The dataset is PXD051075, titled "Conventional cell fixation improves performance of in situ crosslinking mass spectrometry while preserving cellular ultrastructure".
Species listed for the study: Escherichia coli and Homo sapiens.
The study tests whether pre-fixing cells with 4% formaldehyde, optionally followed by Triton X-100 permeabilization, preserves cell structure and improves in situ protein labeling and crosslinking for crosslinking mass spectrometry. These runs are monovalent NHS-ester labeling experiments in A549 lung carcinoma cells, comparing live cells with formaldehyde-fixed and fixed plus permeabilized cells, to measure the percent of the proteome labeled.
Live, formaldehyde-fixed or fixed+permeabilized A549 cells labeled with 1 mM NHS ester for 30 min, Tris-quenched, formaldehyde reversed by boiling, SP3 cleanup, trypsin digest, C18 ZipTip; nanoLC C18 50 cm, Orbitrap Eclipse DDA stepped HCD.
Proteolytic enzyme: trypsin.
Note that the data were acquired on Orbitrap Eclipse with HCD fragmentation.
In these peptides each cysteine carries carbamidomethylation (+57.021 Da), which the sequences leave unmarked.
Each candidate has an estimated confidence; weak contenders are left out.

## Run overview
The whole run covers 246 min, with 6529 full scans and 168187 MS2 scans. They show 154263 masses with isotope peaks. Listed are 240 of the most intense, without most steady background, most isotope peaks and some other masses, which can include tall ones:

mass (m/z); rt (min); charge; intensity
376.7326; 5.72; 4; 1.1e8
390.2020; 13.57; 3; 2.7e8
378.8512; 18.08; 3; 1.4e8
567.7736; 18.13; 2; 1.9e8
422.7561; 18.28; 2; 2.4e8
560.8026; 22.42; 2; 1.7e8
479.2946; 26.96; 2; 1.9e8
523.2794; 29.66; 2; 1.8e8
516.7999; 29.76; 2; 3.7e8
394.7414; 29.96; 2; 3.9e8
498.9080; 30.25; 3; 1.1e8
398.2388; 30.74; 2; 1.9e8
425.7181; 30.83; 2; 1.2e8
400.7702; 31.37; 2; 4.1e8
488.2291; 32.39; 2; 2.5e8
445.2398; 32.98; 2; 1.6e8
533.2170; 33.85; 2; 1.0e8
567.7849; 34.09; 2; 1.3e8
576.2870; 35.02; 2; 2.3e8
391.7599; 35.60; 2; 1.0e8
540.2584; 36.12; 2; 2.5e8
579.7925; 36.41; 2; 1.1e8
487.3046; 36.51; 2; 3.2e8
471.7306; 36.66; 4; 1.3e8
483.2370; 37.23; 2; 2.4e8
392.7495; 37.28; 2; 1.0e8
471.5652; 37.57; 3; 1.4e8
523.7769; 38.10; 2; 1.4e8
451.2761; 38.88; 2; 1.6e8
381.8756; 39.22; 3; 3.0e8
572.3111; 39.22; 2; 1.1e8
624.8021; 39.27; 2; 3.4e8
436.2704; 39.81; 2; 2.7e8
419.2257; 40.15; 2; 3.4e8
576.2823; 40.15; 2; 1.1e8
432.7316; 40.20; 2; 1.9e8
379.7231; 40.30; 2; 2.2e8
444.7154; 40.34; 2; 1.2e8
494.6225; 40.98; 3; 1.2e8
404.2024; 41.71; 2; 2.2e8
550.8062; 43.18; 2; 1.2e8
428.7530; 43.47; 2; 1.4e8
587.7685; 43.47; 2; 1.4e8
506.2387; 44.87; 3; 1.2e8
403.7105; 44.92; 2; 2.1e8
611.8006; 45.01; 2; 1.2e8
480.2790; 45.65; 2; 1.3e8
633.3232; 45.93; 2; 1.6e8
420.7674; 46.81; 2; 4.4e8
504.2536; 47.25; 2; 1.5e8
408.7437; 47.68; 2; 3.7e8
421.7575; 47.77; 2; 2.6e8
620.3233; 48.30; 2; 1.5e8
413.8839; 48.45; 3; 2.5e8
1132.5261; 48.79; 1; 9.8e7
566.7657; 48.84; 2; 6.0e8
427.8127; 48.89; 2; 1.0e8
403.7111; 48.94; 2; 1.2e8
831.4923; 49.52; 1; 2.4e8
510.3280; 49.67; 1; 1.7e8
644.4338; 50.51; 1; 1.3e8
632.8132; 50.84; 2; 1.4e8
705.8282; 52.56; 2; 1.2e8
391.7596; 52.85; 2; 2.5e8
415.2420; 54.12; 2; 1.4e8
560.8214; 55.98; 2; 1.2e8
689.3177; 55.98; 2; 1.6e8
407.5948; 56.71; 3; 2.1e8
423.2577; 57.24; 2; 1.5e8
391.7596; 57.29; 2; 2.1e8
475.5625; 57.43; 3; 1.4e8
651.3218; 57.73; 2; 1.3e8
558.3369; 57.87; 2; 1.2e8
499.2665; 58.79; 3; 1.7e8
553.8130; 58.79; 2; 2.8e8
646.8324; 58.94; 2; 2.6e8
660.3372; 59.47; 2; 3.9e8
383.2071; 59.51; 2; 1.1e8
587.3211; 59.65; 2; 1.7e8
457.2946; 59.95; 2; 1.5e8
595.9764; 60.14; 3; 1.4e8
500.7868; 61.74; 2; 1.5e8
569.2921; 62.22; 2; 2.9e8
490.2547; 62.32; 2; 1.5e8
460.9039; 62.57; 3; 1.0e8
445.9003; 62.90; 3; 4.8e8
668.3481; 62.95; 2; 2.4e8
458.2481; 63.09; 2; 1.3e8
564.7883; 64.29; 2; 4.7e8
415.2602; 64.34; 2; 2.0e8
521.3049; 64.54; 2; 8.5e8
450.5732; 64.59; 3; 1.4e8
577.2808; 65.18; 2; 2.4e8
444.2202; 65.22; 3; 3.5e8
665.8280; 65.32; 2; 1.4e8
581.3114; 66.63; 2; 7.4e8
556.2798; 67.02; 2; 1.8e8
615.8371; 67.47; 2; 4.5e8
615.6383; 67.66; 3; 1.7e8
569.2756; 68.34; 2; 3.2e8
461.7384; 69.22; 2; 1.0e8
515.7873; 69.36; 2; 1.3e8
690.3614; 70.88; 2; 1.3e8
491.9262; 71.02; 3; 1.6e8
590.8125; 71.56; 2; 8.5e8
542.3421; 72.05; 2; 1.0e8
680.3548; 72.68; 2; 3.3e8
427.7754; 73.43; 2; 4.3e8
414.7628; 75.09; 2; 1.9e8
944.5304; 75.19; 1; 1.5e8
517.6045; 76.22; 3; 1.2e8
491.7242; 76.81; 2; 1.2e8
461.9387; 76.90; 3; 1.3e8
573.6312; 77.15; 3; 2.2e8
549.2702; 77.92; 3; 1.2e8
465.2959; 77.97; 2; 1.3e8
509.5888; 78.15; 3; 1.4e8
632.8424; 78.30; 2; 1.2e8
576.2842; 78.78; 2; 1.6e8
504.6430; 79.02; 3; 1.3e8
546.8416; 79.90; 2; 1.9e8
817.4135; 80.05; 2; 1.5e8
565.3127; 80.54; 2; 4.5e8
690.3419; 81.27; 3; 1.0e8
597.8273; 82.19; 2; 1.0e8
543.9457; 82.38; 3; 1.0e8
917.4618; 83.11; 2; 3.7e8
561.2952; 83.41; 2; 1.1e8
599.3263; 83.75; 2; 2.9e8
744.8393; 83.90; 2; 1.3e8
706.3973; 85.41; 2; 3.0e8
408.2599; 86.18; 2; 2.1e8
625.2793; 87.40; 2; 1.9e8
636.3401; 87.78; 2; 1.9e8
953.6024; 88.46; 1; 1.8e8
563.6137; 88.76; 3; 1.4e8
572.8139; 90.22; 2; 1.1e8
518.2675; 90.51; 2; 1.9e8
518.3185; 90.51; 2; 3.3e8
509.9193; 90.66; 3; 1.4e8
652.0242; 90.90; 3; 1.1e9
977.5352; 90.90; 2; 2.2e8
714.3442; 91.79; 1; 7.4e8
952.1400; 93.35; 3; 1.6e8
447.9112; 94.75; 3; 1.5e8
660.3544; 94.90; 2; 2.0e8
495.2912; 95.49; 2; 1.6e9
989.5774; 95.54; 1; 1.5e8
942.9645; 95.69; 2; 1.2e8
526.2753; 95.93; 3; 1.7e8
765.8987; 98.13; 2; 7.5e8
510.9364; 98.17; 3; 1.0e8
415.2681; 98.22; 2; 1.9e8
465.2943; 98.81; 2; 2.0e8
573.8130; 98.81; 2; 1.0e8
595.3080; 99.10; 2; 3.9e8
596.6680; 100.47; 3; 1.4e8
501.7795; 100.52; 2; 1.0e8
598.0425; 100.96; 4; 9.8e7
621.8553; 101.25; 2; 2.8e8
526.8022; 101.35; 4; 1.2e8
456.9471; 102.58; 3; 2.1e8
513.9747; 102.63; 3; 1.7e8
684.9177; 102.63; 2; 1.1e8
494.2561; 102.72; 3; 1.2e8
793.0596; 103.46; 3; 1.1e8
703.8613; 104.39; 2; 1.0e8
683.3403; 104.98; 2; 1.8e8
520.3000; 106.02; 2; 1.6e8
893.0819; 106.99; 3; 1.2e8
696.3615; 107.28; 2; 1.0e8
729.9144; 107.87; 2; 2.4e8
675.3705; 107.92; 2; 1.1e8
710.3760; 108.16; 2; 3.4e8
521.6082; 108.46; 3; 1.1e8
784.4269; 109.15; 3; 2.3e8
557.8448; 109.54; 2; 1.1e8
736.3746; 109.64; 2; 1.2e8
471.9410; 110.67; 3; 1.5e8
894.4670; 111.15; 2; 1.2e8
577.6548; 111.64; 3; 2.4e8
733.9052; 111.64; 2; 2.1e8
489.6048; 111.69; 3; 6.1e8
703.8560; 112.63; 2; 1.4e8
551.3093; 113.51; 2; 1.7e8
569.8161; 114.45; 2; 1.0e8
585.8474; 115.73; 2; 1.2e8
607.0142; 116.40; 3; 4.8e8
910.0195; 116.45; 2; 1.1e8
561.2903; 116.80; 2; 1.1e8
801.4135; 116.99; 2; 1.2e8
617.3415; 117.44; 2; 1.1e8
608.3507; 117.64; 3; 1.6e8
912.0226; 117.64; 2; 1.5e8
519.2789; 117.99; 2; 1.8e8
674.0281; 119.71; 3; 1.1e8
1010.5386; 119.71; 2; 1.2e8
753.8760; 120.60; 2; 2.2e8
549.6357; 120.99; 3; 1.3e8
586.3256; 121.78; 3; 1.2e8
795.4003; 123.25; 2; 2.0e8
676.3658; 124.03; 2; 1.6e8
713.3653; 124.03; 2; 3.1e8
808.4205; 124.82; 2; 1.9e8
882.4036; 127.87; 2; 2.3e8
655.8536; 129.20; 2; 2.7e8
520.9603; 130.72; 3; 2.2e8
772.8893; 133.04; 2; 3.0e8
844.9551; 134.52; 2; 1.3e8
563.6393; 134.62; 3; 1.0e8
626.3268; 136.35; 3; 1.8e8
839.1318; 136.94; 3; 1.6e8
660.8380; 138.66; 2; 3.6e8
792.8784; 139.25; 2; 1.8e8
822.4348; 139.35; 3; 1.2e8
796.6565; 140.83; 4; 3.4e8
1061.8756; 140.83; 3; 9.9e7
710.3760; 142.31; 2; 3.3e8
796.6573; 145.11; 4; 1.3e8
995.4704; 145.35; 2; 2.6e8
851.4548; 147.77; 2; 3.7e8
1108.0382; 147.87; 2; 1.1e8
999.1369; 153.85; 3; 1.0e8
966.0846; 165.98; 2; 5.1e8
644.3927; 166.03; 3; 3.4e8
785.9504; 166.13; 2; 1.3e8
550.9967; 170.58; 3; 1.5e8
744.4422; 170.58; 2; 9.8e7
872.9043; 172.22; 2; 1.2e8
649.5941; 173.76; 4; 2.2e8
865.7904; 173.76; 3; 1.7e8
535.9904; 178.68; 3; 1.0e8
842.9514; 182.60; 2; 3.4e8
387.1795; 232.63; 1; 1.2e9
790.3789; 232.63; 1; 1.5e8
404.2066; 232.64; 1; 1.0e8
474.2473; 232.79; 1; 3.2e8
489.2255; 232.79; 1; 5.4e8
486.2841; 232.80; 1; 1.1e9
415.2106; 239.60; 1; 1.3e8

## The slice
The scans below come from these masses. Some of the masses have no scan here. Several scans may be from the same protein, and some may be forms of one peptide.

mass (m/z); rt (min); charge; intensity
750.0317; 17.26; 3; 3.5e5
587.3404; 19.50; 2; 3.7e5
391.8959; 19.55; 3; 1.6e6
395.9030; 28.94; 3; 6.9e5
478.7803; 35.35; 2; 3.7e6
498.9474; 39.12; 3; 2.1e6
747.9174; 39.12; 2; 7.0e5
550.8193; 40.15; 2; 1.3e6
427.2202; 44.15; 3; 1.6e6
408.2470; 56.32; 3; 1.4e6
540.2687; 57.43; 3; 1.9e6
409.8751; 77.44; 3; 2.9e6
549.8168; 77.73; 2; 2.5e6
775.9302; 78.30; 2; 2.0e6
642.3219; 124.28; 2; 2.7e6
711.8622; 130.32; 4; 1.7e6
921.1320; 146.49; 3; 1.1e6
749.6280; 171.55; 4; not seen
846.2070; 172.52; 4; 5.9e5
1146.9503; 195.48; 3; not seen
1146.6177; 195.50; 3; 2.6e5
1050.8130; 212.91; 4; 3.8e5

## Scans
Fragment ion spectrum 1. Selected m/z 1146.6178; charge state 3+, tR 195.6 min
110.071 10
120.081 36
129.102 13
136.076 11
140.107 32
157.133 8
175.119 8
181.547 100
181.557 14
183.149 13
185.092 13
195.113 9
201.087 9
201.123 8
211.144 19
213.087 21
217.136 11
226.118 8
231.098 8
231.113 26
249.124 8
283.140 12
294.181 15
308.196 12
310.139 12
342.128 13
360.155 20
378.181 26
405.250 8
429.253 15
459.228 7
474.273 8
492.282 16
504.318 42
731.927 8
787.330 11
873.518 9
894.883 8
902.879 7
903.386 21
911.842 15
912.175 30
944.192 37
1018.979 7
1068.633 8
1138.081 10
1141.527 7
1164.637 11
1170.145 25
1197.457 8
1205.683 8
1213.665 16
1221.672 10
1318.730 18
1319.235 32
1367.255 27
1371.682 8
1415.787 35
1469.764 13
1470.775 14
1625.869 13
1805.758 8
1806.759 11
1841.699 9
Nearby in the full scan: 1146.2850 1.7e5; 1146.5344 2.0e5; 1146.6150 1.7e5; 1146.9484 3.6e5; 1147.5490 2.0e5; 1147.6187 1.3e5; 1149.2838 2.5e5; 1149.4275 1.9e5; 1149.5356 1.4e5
Peak assignments:
294.181 → y2
504.318 → y4
873.518 → y7
1164.637 → y9
1221.672 → y10
1469.764 → y12
1625.869 → y14
1170.145 → y21^2+
1213.665 → y22^2+
1318.730 → y24^2+
1367.255 → y25^2+
1415.787 → y26^2+
249.124 → b2
129.102 → y1-H2O
231.113 → b2-H2O
378.181 → b3-H2O
308.196 → PPL internal
310.139 → PDP internal
360.155 → FPD internal
405.250 → PPPL internal
492.282 → PPPLS internal
110.071 → H immonium
120.081 → F immonium
136.076 → Y immonium
1319.235 → y24^2+ 13C
1470.775 → y12 13C
Suggested sequence: FTFPDPPPLSPPVLGLHGVTFGYQGQK(+56.03)PLFK, speculative
From: ATP-binding cassette sub-family F member 1 (ABCF1, Q8NE71), if the peptide is right

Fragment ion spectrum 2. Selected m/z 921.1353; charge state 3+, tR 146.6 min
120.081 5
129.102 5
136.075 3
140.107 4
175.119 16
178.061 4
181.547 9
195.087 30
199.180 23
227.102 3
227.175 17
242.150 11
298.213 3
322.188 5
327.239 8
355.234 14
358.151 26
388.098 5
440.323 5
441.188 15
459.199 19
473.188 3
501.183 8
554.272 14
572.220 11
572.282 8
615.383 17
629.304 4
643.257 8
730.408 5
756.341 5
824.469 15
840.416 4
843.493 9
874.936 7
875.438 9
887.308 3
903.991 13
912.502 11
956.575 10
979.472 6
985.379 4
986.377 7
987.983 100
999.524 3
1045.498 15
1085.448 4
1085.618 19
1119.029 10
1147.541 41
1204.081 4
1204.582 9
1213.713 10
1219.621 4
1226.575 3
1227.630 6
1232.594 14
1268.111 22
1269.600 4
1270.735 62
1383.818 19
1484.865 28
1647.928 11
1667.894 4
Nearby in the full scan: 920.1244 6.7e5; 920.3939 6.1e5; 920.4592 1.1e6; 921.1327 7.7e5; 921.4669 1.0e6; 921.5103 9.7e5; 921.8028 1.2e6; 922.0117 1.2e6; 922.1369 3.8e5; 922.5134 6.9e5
Peak assignments:
175.119 → y1
1219.621 → y10
874.936 → y14^2+
987.983 → y16^2+
1045.498 → y17^2+
1119.029 → y18^2+
1147.541 → y19^2+
1204.081 → y20^2+
1232.594 → y21^2+
1268.111 → y22^2+
227.175 → b2
298.213 → b3
355.234 → b4
979.472 → y16-NH3^2+
199.180 → a2
327.239 → a4
242.150 → LAG internal
756.341 → PEMQNR internal
120.081 → F immonium
875.438 → y14^2+ 13C
1204.582 → y20^2+ 13C
Suggested sequence: ILAGLGFDPEMQNRPTQK(+56.03)FSGGWR, speculative
From: ATP-binding cassette sub-family F member 1 (ABCF1, Q8NE71), if the peptide is right

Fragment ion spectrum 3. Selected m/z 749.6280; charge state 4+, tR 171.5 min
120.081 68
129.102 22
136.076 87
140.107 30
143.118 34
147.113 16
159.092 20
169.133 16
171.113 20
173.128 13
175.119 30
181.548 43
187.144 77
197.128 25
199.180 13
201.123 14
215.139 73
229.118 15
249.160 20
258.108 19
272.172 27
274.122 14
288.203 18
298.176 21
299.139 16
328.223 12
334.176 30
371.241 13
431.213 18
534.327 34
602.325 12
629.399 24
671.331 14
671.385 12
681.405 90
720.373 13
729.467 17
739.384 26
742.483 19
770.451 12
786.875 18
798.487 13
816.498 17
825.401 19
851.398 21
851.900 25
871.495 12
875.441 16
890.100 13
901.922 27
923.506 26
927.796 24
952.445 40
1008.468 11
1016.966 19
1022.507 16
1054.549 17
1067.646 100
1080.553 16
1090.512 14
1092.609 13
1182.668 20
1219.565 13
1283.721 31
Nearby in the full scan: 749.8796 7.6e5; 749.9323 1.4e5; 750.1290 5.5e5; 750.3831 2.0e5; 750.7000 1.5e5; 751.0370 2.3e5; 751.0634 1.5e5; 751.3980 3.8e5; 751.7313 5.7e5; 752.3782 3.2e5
Peak assignments:
147.113 → y1
786.875 → y12^2+
851.398 → y13^2+
901.922 → y14^2+
952.445 → y15^2+
1016.966 → y16^2+
729.467 → b7
816.498 → b8
1092.609 → b10
129.102 → y1-H2O
371.241 → b3-H2O
798.487 → b8-H2O
120.081 → F immonium
136.076 → Y immonium
159.092 → W immonium
851.900 → y13^2+ 13C
Suggested sequence: KLFIGGLSFETTEESLRNYYEQWGK, good
From: Heterogeneous nuclear ribonucleoproteins A2/B1 (HNRNPA2B1, P22626)

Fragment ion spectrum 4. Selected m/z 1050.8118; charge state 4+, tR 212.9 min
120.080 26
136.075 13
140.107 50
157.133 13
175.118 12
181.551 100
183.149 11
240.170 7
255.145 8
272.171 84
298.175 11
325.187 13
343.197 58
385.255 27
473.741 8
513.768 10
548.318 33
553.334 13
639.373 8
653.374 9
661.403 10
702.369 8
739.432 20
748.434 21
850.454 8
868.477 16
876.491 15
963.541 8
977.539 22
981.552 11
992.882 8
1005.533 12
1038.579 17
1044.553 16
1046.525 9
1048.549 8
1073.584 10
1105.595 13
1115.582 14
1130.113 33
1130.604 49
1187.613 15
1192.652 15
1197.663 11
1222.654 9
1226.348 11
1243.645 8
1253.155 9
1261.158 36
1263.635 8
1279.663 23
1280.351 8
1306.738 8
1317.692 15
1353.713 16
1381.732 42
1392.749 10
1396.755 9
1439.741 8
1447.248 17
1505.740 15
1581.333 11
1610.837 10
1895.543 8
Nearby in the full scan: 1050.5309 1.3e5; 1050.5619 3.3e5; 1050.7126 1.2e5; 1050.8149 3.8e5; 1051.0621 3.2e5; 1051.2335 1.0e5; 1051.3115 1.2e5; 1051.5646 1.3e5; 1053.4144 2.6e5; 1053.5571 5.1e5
Peak assignments:
175.118 → y1
272.171 → y2
385.255 → y3
548.318 → y4
661.403 → y5
748.434 → y6
876.491 → y7
977.539 → y8
1105.595 → y9
1279.663 → y11
1392.749 → y12
1130.113 → y20^2+
1187.613 → y21^2+
1261.158 → y22^2+
1317.692 → y23^2+
1381.732 → y25^2+
1447.248 → y26^2+
343.197 → b3
553.334 → b5
739.432 → b7
868.477 → b8
981.552 → b9
1038.579 → b10
1192.652 → b12
653.374 → b13^2+
255.145 → y2-NH3
325.187 → b3-H2O
963.541 → b9-H2O
298.175 → PLS internal
639.373 → PLSVEL internal
120.080 → F immonium
136.075 → Y immonium
Suggested sequence: TGK(+56.03)PLSVELGPGIMGAIFDGIQRPLSDISSQTQSIYIPR at M+2, good
From: V-type proton ATPase catalytic subunit A (ATP6V1A, P38606)

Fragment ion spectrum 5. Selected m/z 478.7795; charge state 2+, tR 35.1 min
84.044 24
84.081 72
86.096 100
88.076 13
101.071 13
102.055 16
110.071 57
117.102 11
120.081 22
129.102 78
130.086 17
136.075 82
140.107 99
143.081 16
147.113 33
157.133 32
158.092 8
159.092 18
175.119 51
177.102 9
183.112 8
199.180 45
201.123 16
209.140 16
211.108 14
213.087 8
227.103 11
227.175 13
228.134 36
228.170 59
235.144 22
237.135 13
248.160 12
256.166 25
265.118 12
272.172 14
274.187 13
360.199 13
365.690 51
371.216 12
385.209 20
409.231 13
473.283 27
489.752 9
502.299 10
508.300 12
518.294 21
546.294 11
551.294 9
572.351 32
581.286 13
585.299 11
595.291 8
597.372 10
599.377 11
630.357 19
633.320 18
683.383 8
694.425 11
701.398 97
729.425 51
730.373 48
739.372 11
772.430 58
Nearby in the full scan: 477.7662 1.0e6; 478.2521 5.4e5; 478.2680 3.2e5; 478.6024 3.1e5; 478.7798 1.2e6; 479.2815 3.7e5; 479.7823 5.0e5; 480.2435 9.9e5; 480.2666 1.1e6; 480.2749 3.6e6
Peak assignments:
175.119 → y1
360.199 → y3
473.283 → y4
572.351 → y5
701.398 → y6
772.430 → y7
256.166 → b2
385.209 → b3
158.092 → y1-NH3
683.383 → y6-H2O
157.133 → a1
228.170 → a2
84.044 → E-H2O immonium
86.096 → L/I immonium
102.055 → E immonium
Suggested sequence: K(+56.03)AEVINAR, good; or (+56.03)-KAEVINAR, speculative
The fragments leave the site open.
From: Glutathione hydrolase 1 proenzyme (GGT1, P19440) (or a close relative)

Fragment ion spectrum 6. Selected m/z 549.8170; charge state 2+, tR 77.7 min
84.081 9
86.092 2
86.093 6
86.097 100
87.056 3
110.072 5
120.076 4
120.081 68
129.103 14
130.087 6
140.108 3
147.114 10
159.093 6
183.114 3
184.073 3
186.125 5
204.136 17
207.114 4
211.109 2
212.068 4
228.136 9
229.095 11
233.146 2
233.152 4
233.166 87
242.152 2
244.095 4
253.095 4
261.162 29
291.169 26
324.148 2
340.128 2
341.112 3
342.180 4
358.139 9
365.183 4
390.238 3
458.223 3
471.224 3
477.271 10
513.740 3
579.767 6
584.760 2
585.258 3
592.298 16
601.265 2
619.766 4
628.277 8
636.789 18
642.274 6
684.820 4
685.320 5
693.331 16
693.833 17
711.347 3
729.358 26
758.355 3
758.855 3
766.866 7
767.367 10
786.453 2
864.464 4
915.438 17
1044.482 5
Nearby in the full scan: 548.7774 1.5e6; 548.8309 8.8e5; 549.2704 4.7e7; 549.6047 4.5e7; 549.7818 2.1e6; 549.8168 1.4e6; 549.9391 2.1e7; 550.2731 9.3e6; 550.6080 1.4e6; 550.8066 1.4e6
Peak assignments: -
Suggested sequence: no confident match

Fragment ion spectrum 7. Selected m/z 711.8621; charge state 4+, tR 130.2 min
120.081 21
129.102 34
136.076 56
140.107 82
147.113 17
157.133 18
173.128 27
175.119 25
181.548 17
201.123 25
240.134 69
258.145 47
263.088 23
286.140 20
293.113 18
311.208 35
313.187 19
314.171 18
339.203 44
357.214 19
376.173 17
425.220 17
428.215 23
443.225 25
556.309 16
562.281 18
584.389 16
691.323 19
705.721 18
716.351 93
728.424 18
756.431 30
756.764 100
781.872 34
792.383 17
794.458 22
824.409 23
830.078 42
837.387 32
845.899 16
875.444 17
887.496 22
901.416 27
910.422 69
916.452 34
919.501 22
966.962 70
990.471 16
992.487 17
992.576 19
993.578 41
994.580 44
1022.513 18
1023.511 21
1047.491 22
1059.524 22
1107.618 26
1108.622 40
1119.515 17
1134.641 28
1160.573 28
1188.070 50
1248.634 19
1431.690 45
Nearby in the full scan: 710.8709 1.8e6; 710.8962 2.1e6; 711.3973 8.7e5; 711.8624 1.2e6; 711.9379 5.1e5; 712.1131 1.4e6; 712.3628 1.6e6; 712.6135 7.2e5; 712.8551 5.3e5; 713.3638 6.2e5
Peak assignments:
147.113 → y1
425.220 → y3
562.281 → y4
691.323 → y5
875.444 → y7
990.471 → y8
1119.515 → y9
1431.690 → y12
716.351 → y12^2+
781.872 → y13^2+
845.899 → y14^2+
910.422 → y15^2+
966.962 → y16^2+
1188.070 → y20^2+
792.383 → y20^3+
830.078 → y21^3+
258.145 → b3
357.214 → b4
837.387 → y14-NH3^2+
901.416 → y15-H2O^2+
240.134 → b3-H2O
339.203 → b4-H2O
129.102 → a2
173.128 → TV-CO internal
201.123 → TV internal
313.187 → PSK internal
314.171 → AIE internal
443.225 → GSNK(+56.03) internal
120.081 → F immonium
Suggested sequence: VGTVIGSNK(+56.03)LEQMPSKEDAIEHFMK, good
From: Poly [ADP-ribose] polymerase 1 (PARP1, P09874)

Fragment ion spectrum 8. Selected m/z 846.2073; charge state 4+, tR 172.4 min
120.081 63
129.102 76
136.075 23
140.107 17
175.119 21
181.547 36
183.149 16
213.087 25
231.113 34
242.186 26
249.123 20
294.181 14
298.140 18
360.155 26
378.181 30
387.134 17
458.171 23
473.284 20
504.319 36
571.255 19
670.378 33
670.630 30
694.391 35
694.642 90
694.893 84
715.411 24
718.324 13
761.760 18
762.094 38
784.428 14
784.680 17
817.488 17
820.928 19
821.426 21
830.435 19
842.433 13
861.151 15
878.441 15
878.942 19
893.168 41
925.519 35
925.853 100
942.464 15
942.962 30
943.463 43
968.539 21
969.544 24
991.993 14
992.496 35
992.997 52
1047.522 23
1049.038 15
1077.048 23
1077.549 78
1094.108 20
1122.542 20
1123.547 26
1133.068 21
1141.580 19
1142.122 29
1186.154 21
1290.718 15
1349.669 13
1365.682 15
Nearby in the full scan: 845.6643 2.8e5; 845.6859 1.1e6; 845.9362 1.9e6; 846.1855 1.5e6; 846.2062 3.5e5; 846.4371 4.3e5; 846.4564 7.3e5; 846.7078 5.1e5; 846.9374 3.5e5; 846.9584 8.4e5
Peak assignments:
294.181 → y2
504.319 → y4
817.488 → y7
473.284 → y8^2+
761.760 → y21^3+
1290.718 → y24^2+
893.168 → y25^3+
925.519 → y26^3+
249.123 → b2
129.102 → y1-H2O
231.113 → b2-H2O
378.181 → b3-H2O
360.155 → FPD internal
120.081 → F immonium
136.075 → Y immonium
762.094 → y21^3+ 13C
925.853 → y26^3+ 13C
Suggested sequence: FTFPDPPPLSPPVLGLHGVTFGYQGQKPLFK, good
From: ATP-binding cassette sub-family F member 1 (ABCF1, Q8NE71)

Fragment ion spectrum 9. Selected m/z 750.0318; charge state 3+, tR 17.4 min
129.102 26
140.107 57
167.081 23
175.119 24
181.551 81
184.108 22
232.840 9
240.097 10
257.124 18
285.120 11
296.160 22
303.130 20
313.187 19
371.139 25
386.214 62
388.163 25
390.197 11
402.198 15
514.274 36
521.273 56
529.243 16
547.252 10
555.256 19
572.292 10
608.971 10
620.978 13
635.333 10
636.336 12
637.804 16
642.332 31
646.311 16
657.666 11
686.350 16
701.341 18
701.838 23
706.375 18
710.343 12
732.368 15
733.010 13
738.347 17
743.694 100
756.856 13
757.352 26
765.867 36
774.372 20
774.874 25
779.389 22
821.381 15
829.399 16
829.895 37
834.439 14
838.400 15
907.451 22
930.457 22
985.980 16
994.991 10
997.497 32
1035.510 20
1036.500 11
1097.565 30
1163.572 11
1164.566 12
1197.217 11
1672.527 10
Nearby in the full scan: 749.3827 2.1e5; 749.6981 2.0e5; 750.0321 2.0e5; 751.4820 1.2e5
Peak assignments:
175.119 → y1
386.214 → y3
514.274 → y4
642.332 → y5
779.389 → y6
390.197 → y6^2+
907.451 → y7
1035.510 → y8
1163.572 → y9
646.311 → y10^2+
710.343 → y11^2+
774.372 → y12^2+
838.400 → y13^2+
930.457 → y14^2+
388.163 → b3
572.292 → b4
637.804 → y10-NH3^2+
701.838 → y11-NH3^2+
765.867 → y12-NH3^2+
829.895 → y13-NH3^2+
985.980 → y15-NH3^2+
371.139 → b3-NH3
555.256 → b4-NH3
743.694 → p-H2O^3+
257.124 → QQ internal
313.187 → QK(+56.03) internal
774.874 → y12^2+ 13C
1164.566 → y9 13C
Suggested sequence: QMQK(+56.03)QQQQQQQHQQPNR at M+1, good
From: GRB10-interacting GYF protein 2 (GIGYF2, Q6Y7W6)

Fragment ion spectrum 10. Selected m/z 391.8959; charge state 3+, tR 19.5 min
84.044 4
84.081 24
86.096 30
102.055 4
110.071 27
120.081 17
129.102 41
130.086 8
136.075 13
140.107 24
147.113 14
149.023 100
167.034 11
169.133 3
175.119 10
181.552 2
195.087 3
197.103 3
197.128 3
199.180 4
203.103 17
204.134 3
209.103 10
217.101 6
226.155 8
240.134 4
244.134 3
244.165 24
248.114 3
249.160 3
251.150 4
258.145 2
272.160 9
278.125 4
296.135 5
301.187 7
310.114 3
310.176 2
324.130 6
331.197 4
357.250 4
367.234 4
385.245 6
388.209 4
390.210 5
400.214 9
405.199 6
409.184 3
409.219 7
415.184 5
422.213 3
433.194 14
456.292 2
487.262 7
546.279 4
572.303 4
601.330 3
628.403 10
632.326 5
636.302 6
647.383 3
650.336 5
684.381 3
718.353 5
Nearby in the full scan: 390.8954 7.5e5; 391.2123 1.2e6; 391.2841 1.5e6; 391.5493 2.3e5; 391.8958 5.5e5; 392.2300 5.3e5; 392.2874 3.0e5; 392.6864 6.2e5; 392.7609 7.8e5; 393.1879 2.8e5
Peak assignments:
147.113 → y1
244.165 → y2
357.250 → y3
628.403 → y5
209.103 → b2
296.135 → b3
433.194 → b4
217.101 → b4^2+
546.279 → b5
409.219 → b7^2+
129.102 → y1-H2O
130.086 → y1-NH3
226.155 → y2-H2O
278.125 → b3-H2O
415.184 → b4-H2O
400.214 → b7-H2O^2+
405.199 → a4
367.234 → ISK(+56.03)-H2O internal
385.245 → ISK(+56.03) internal
84.081 → K-NH3 immonium
86.096 → L/I immonium
110.071 → H immonium
Suggested sequence: HASHISK(+56.03)LPK, good
From: Poly [ADP-ribose] polymerase 1 (PARP1, P09874)

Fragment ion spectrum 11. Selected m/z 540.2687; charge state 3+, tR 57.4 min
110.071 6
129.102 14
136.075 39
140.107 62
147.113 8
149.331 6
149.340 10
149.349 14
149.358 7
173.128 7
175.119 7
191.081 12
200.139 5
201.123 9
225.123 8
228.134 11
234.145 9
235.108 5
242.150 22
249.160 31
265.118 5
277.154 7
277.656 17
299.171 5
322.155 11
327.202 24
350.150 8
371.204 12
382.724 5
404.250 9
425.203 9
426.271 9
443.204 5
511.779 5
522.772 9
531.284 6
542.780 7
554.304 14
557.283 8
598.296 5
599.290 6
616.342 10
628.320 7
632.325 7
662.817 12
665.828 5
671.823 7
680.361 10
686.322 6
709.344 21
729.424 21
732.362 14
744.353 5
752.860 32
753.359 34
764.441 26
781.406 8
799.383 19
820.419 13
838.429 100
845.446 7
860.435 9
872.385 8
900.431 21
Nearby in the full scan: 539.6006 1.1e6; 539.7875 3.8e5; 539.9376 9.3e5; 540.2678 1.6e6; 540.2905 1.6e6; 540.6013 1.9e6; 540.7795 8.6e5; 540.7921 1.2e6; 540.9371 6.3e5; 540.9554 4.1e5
Peak assignments:
147.113 → y1
234.145 → y2
371.204 → y3
557.283 → y4
628.320 → y5
799.383 → y7
900.431 → y8
542.780 → y9^2+
671.823 → y11^2+
753.359 → y12^2+
277.154 → b2
129.102 → y1-H2O
598.296 → y10-H2O^2+
662.817 → y11-H2O^2+
744.353 → y12-H2O^2+
249.160 → a2
110.071 → H immonium
136.075 → Y immonium
Suggested sequence: LYEEK(+56.03)TGNAWHSK, good
From: Poly [ADP-ribose] polymerase 1 (PARP1, P09874)

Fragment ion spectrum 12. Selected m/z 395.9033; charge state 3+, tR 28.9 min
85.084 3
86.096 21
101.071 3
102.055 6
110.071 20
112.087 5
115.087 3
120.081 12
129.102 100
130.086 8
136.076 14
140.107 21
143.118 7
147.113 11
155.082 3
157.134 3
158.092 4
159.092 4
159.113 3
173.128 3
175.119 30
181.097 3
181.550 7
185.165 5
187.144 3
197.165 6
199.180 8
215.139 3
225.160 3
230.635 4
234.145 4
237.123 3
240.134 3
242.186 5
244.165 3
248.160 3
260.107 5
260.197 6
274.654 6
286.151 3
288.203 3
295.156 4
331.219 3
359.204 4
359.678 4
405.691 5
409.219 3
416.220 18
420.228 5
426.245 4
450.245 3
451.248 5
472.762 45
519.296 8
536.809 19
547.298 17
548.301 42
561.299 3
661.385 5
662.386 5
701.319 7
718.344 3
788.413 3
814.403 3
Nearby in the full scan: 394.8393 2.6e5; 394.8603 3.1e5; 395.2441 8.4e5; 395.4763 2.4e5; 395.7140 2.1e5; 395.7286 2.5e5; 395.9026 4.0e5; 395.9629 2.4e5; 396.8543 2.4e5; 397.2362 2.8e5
Peak assignments:
175.119 → y1
331.219 → y2
230.635 → y3^2+
295.156 → y4^2+
718.344 → y5
359.678 → y5^2+
416.220 → y6^2+
472.762 → y7^2+
536.809 → y8^2+
242.186 → b2
158.092 → y1-NH3
286.151 → y4-H2O^2+
701.319 → y5-NH3
814.403 → y6-NH3
225.160 → b2-NH3
86.096 → L/I immonium
102.055 → E immonium
112.087 → R-NH3 immonium
Suggested sequence: LKLLEEERR, firm
From: ATP-binding cassette sub-family F member 1 (ABCF1, Q8NE71)

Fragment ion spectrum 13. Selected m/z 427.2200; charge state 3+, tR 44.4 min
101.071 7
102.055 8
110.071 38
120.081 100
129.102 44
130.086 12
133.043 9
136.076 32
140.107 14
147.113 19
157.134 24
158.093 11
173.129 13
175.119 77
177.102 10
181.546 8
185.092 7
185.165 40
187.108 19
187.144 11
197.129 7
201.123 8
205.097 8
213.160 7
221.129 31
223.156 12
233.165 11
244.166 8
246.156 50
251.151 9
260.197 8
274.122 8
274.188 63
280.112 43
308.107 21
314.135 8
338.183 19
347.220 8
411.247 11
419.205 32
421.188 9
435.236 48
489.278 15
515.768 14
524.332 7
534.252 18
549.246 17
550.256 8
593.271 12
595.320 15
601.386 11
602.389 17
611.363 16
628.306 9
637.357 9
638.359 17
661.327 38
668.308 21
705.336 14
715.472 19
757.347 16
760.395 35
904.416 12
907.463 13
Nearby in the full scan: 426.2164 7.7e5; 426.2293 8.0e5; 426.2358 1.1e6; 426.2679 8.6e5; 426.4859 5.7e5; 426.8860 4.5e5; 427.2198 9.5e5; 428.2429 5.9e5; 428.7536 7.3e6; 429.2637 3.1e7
Peak assignments:
175.119 → y1
246.156 → y2
489.278 → y4
661.327 → y6
760.395 → y7
907.463 → y8
534.252 → y9^2+
213.160 → b2
158.093 → y1-NH3
185.165 → a2
421.188 → ICF internal
120.081 → F immonium
133.043 → C(cam) immonium
Suggested sequence: VICFVGDKDAR, firm
From: SWI/SNF-related matrix-associated actin-dependent regulator of chromatin subfamily A member 1 (SMARCA1, P28370)

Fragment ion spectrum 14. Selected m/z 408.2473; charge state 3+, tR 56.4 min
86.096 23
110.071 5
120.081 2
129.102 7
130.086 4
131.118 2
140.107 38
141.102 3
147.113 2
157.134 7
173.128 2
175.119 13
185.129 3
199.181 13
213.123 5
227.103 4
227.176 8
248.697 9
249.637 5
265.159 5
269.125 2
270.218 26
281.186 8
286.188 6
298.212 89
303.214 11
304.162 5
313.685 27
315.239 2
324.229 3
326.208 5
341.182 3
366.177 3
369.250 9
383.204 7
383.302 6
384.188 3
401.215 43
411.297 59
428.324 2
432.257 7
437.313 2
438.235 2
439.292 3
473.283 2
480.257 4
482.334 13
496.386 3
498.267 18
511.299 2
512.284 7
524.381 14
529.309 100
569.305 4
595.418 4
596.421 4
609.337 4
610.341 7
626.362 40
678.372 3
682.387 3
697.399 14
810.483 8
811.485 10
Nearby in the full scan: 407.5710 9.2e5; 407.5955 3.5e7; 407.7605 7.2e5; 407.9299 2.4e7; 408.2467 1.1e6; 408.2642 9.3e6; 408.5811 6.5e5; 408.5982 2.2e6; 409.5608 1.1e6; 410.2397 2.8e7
Peak assignments:
175.119 → y1
304.162 → y2
401.215 → y3
498.267 → y4
249.637 → y4^2+
626.362 → y5
313.685 → y5^2+
383.204 → y3-H2O
384.188 → y3-NH3
480.257 → y4-H2O
609.337 → y5-NH3
86.096 → L/I immonium
Suggested sequence: QALRKKPPER, tentative; or TTLLK(+56.03)HIANR, speculative
Another sequence also explains some of the peaks.

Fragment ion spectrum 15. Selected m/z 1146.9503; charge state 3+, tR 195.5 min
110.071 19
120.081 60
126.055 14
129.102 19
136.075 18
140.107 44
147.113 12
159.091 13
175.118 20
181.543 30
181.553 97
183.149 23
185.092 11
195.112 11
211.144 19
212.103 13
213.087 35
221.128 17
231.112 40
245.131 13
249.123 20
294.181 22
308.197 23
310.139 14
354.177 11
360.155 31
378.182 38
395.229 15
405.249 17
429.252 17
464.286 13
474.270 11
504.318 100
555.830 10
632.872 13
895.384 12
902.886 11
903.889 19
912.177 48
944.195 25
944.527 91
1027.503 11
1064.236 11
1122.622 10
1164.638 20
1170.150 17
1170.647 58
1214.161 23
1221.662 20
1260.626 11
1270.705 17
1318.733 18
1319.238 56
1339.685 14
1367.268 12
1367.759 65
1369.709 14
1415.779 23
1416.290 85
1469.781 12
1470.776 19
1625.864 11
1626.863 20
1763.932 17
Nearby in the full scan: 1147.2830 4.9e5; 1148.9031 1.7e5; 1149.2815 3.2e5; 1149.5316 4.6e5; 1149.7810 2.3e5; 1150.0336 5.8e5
Peak assignments:
147.113 → y1
294.181 → y2
504.318 → y4
1164.638 → y9
1221.662 → y10
1469.781 → y12
1625.864 → y14
1170.150 → y21^2+
1318.733 → y24^2+
1367.268 → y25^2+
1415.779 → y26^2+
249.123 → b2
129.102 → y1-H2O
231.112 → b2-H2O
378.182 → b3-H2O
221.128 → a2
308.197 → PPL internal
310.139 → PDP internal
360.155 → FPD internal
395.229 → PPLS internal
405.249 → PPPL internal
464.286 → PPVLG internal
110.071 → H immonium
120.081 → F immonium
136.075 → Y immonium
1170.647 → y21^2+ 13C
1319.238 → y24^2+ 13C
1367.759 → y25^2+ 13C
1416.290 → y26^2+ 13C
1470.776 → y12 13C
1626.863 → y14 13C
Suggested sequence: FTFPDPPPLSPPVLGLHGVTFGYQGQK(+56.03)PLFK at M+1, tentative
From: ATP-binding cassette sub-family F member 1 (ABCF1, Q8NE71), if the peptide is right

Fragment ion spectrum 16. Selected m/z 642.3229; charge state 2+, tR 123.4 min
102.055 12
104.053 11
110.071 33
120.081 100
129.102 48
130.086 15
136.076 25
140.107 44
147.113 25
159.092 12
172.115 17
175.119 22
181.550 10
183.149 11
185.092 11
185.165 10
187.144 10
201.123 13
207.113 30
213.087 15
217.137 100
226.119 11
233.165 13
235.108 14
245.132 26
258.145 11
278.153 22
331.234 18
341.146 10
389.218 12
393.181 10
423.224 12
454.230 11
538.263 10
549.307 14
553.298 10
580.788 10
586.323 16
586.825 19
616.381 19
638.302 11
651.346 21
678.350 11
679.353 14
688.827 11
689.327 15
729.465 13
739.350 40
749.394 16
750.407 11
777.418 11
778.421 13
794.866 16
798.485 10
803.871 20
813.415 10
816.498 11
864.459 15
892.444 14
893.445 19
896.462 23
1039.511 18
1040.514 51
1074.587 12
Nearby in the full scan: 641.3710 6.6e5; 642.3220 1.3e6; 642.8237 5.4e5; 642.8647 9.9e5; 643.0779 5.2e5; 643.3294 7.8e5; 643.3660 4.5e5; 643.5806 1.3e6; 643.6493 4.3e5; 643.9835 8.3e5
Peak assignments:
147.113 → y1
331.234 → y2
549.307 → y4
678.350 → y5
777.418 → y6
892.444 → y7
1039.511 → y8
245.132 → b2
129.102 → y1-H2O
130.086 → y1-NH3
217.137 → a2
102.055 → E immonium
104.053 → M immonium
120.081 → F immonium
Suggested sequence: MIFDVESMK(+56.03)K, good
From: Poly [ADP-ribose] polymerase 1 (PARP1, P09874)

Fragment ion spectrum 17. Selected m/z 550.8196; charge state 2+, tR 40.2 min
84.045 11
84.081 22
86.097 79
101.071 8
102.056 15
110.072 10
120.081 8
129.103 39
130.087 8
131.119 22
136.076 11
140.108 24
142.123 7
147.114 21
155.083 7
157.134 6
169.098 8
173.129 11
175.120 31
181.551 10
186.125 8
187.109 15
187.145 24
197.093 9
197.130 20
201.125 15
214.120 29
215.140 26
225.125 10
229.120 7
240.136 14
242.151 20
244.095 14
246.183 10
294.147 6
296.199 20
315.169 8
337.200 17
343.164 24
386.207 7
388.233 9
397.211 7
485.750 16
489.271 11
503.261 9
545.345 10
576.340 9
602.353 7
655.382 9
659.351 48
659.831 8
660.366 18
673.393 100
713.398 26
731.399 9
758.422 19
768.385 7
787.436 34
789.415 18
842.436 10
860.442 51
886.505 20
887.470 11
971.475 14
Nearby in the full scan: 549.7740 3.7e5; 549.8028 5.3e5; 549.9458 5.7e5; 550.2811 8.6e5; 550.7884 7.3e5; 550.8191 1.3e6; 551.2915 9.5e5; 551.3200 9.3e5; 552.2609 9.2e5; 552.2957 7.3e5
Peak assignments:
147.114 → y1
576.340 → y5
673.393 → y6
337.200 → y6^2+
787.436 → y7
886.505 → y8
215.140 → b2
129.103 → y1-H2O
130.087 → y1-NH3
655.382 → y6-H2O
197.130 → b2-H2O
296.199 → b3-H2O
187.145 → a2
315.169 → TVN internal
84.081 → K-NH3 immonium
86.097 → L/I immonium
Suggested sequence: LTVNPGTK(+56.03)SK, good
From: Poly [ADP-ribose] polymerase 1 (PARP1, P09874)

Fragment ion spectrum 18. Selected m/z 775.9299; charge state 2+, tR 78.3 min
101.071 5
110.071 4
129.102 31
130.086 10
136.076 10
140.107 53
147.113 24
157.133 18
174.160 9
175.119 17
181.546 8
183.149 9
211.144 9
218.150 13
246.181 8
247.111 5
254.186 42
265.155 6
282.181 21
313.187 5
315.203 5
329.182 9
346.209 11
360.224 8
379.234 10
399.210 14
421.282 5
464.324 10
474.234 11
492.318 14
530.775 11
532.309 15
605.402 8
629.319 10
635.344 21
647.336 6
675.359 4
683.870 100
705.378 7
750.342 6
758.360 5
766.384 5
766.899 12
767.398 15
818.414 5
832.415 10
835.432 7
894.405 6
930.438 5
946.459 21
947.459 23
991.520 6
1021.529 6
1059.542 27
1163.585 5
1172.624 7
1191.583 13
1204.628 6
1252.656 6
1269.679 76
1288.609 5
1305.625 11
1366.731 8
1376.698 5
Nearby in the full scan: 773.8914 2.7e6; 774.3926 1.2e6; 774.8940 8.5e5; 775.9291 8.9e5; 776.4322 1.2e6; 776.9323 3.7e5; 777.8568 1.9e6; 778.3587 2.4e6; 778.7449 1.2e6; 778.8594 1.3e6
Peak assignments:
147.113 → y1
218.150 → y2
346.209 → y3
532.309 → y5
647.336 → y6
832.415 → y8
946.459 → y9
1059.542 → y10
1172.624 → y11
1269.679 → y12
635.344 → y12^2+
1366.731 → y13
683.870 → y13^2+
282.181 → b2
379.234 → b3
492.318 → b4
605.402 → b5
129.102 → y1-H2O
130.086 → y1-NH3
329.182 → y3-NH3
1252.656 → y12-NH3
675.359 → y13-NH3^2+
265.155 → b2-NH3
157.133 → a1
254.186 → a2
464.324 → a4
183.149 → PL-CO internal
211.144 → PL internal
421.282 → PPLL internal
101.071 → Q immonium
947.459 → y9 13C
Suggested sequence: K(+56.03)PPLLNNADSVQAK, good
From: Poly [ADP-ribose] polymerase 1 (PARP1, P09874)

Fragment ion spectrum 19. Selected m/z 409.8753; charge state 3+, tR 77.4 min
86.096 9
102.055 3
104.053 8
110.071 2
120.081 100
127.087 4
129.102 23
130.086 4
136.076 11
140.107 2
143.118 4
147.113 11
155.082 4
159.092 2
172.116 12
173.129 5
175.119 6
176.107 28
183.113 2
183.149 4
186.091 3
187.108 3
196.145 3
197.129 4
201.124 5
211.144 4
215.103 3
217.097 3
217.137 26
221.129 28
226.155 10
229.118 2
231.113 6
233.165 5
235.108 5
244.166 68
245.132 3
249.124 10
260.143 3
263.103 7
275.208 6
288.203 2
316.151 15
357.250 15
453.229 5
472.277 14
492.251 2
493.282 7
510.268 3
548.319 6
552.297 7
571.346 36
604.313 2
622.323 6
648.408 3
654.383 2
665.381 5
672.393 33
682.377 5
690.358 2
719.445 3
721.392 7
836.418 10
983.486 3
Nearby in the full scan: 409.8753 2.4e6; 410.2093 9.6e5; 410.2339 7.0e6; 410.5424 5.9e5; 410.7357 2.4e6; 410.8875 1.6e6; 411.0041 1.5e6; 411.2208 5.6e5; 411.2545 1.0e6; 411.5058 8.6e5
Against scan 16, the neutral mass is about 56.03 Da lighter. The peaks in common include that scan's b2 and y1. Moved by the same mass: scan 16's y2 to 275.208, y4 to 493.282, y5 to 622.323, y6 to 721.392, y7 to 836.418.
Peak assignments:
147.113 → y1
275.208 → y2
493.282 → y4
622.323 → y5
721.392 → y6
836.418 → y7
983.486 → y8
492.251 → y8^2+
245.132 → b2
129.102 → y1-H2O
130.086 → y1-NH3
604.313 → y5-H2O
217.137 → a2
316.151 → VES internal
86.096 → L/I immonium
102.055 → E immonium
104.053 → M immonium
120.081 → F immonium
Suggested sequence: MIFDVESMKK, firm
From: Poly [ADP-ribose] polymerase 1 (PARP1, P09874)

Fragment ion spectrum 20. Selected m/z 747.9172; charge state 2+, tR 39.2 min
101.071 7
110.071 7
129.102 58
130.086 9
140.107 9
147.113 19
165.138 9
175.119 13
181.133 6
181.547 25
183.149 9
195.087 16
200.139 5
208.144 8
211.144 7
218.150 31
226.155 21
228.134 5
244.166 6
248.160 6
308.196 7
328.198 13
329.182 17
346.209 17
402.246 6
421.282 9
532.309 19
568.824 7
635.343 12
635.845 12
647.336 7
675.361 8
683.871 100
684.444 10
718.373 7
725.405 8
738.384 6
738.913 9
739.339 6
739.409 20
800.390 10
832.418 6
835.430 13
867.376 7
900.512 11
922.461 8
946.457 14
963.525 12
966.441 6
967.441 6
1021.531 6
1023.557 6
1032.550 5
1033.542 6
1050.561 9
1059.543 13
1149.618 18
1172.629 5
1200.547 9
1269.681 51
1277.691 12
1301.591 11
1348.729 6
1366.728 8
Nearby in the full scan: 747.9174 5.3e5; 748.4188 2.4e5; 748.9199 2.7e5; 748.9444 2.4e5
Relative to scan 18, the neutral mass is about 56.03 Da lighter. Shared peaks include that scan's y8, y9, y10, y11, y12, y12^2+, y13 and y13^2+. Moved by the same mass: scan 18's b2 to 226.155.
Peak assignments:
147.113 → y1
218.150 → y2
346.209 → y3
532.309 → y5
647.336 → y6
718.373 → y7
832.418 → y8
946.457 → y9
1059.543 → y10
1172.629 → y11
1269.681 → y12
635.343 → y12^2+
1366.728 → y13
683.871 → y13^2+
226.155 → b2
963.525 → b9
1050.561 → b10
1149.618 → b11
1277.691 → b12
1348.729 → b13
129.102 → y1-H2O
130.086 → y1-NH3
200.139 → y2-H2O
328.198 → y3-H2O
329.182 → y3-NH3
675.361 → y13-NH3^2+
208.144 → b2-H2O
1032.550 → b10-H2O
738.913 → p-H2O^2+
739.409 → p-NH3^2+
183.149 → PL-CO internal
211.144 → PL internal
228.134 → LN internal
308.196 → PPL internal
421.282 → PPLL internal
101.071 → Q immonium
635.845 → y12^2+ 13C
Suggested sequence: KPPLLNNADSVQAK, firm
From: Poly [ADP-ribose] polymerase 1 (PARP1, P09874)

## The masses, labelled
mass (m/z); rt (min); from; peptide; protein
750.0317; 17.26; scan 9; QMQK(+56.03)QQQQQQQHQQPNR at M+1; GIGYF2
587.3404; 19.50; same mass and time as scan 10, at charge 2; HASHISK(+56.03)LPK; PARP1
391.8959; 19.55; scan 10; HASHISK(+56.03)LPK; PARP1
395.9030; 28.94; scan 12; LKLLEEERR; ABCF1
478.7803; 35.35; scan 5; K(+56.03)AEVINAR (site uncertain); GGT1 (or a close relative)
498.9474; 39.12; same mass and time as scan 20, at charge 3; KPPLLNNADSVQAK; PARP1
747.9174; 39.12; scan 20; KPPLLNNADSVQAK; PARP1
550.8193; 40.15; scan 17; LTVNPGTK(+56.03)SK; PARP1
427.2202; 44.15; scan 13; VICFVGDKDAR; SMARCA1
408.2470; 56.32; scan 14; QALRKKPPER (only a guess); -
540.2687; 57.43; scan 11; LYEEK(+56.03)TGNAWHSK; PARP1
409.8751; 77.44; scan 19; MIFDVESMKK; PARP1
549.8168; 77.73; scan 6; unlabelled; -
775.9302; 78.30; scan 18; K(+56.03)PPLLNNADSVQAK; PARP1
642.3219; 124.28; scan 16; MIFDVESMK(+56.03)K; PARP1
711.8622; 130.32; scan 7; VGTVIGSNK(+56.03)LEQMPSKEDAIEHFMK; PARP1
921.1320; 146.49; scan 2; ILAGLGFDPEMQNRPTQK(+56.03)FSGGWR (only a guess); ABCF1, if the peptide is right
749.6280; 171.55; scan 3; KLFIGGLSFETTEESLRNYYEQWGK; HNRNPA2B1
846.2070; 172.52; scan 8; FTFPDPPPLSPPVLGLHGVTFGYQGQKPLFK; ABCF1
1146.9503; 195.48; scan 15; FTFPDPPPLSPPVLGLHGVTFGYQGQK(+56.03)PLFK at M+1 (only a guess); ABCF1, if the peptide is right
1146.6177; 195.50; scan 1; FTFPDPPPLSPPVLGLHGVTFGYQGQK(+56.03)PLFK (only a guess); ABCF1, if the peptide is right
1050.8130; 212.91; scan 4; TGK(+56.03)PLSVELGPGIMGAIFDGIQRPLSDISSQTQSIYIPR at M+2; ATP6V1A

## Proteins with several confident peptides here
- Scans 7, 10, 11, 16, 17, 18, 19 and 20: 6 peptides of Poly [ADP-ribose] polymerase 1 (PARP1, P09874). These scans cover residues 592-629, 655-664, 675-684, 748-761 and 934-943 of its 1014 residues.
- Scans 8 and 12: 2 peptides of ATP-binding cassette sub-family F member 1 (ABCF1, Q8NE71). These scans cover residues 388-396 and 612-642 of its 845 residues. Scans 1, 2 and 15 may belong here too.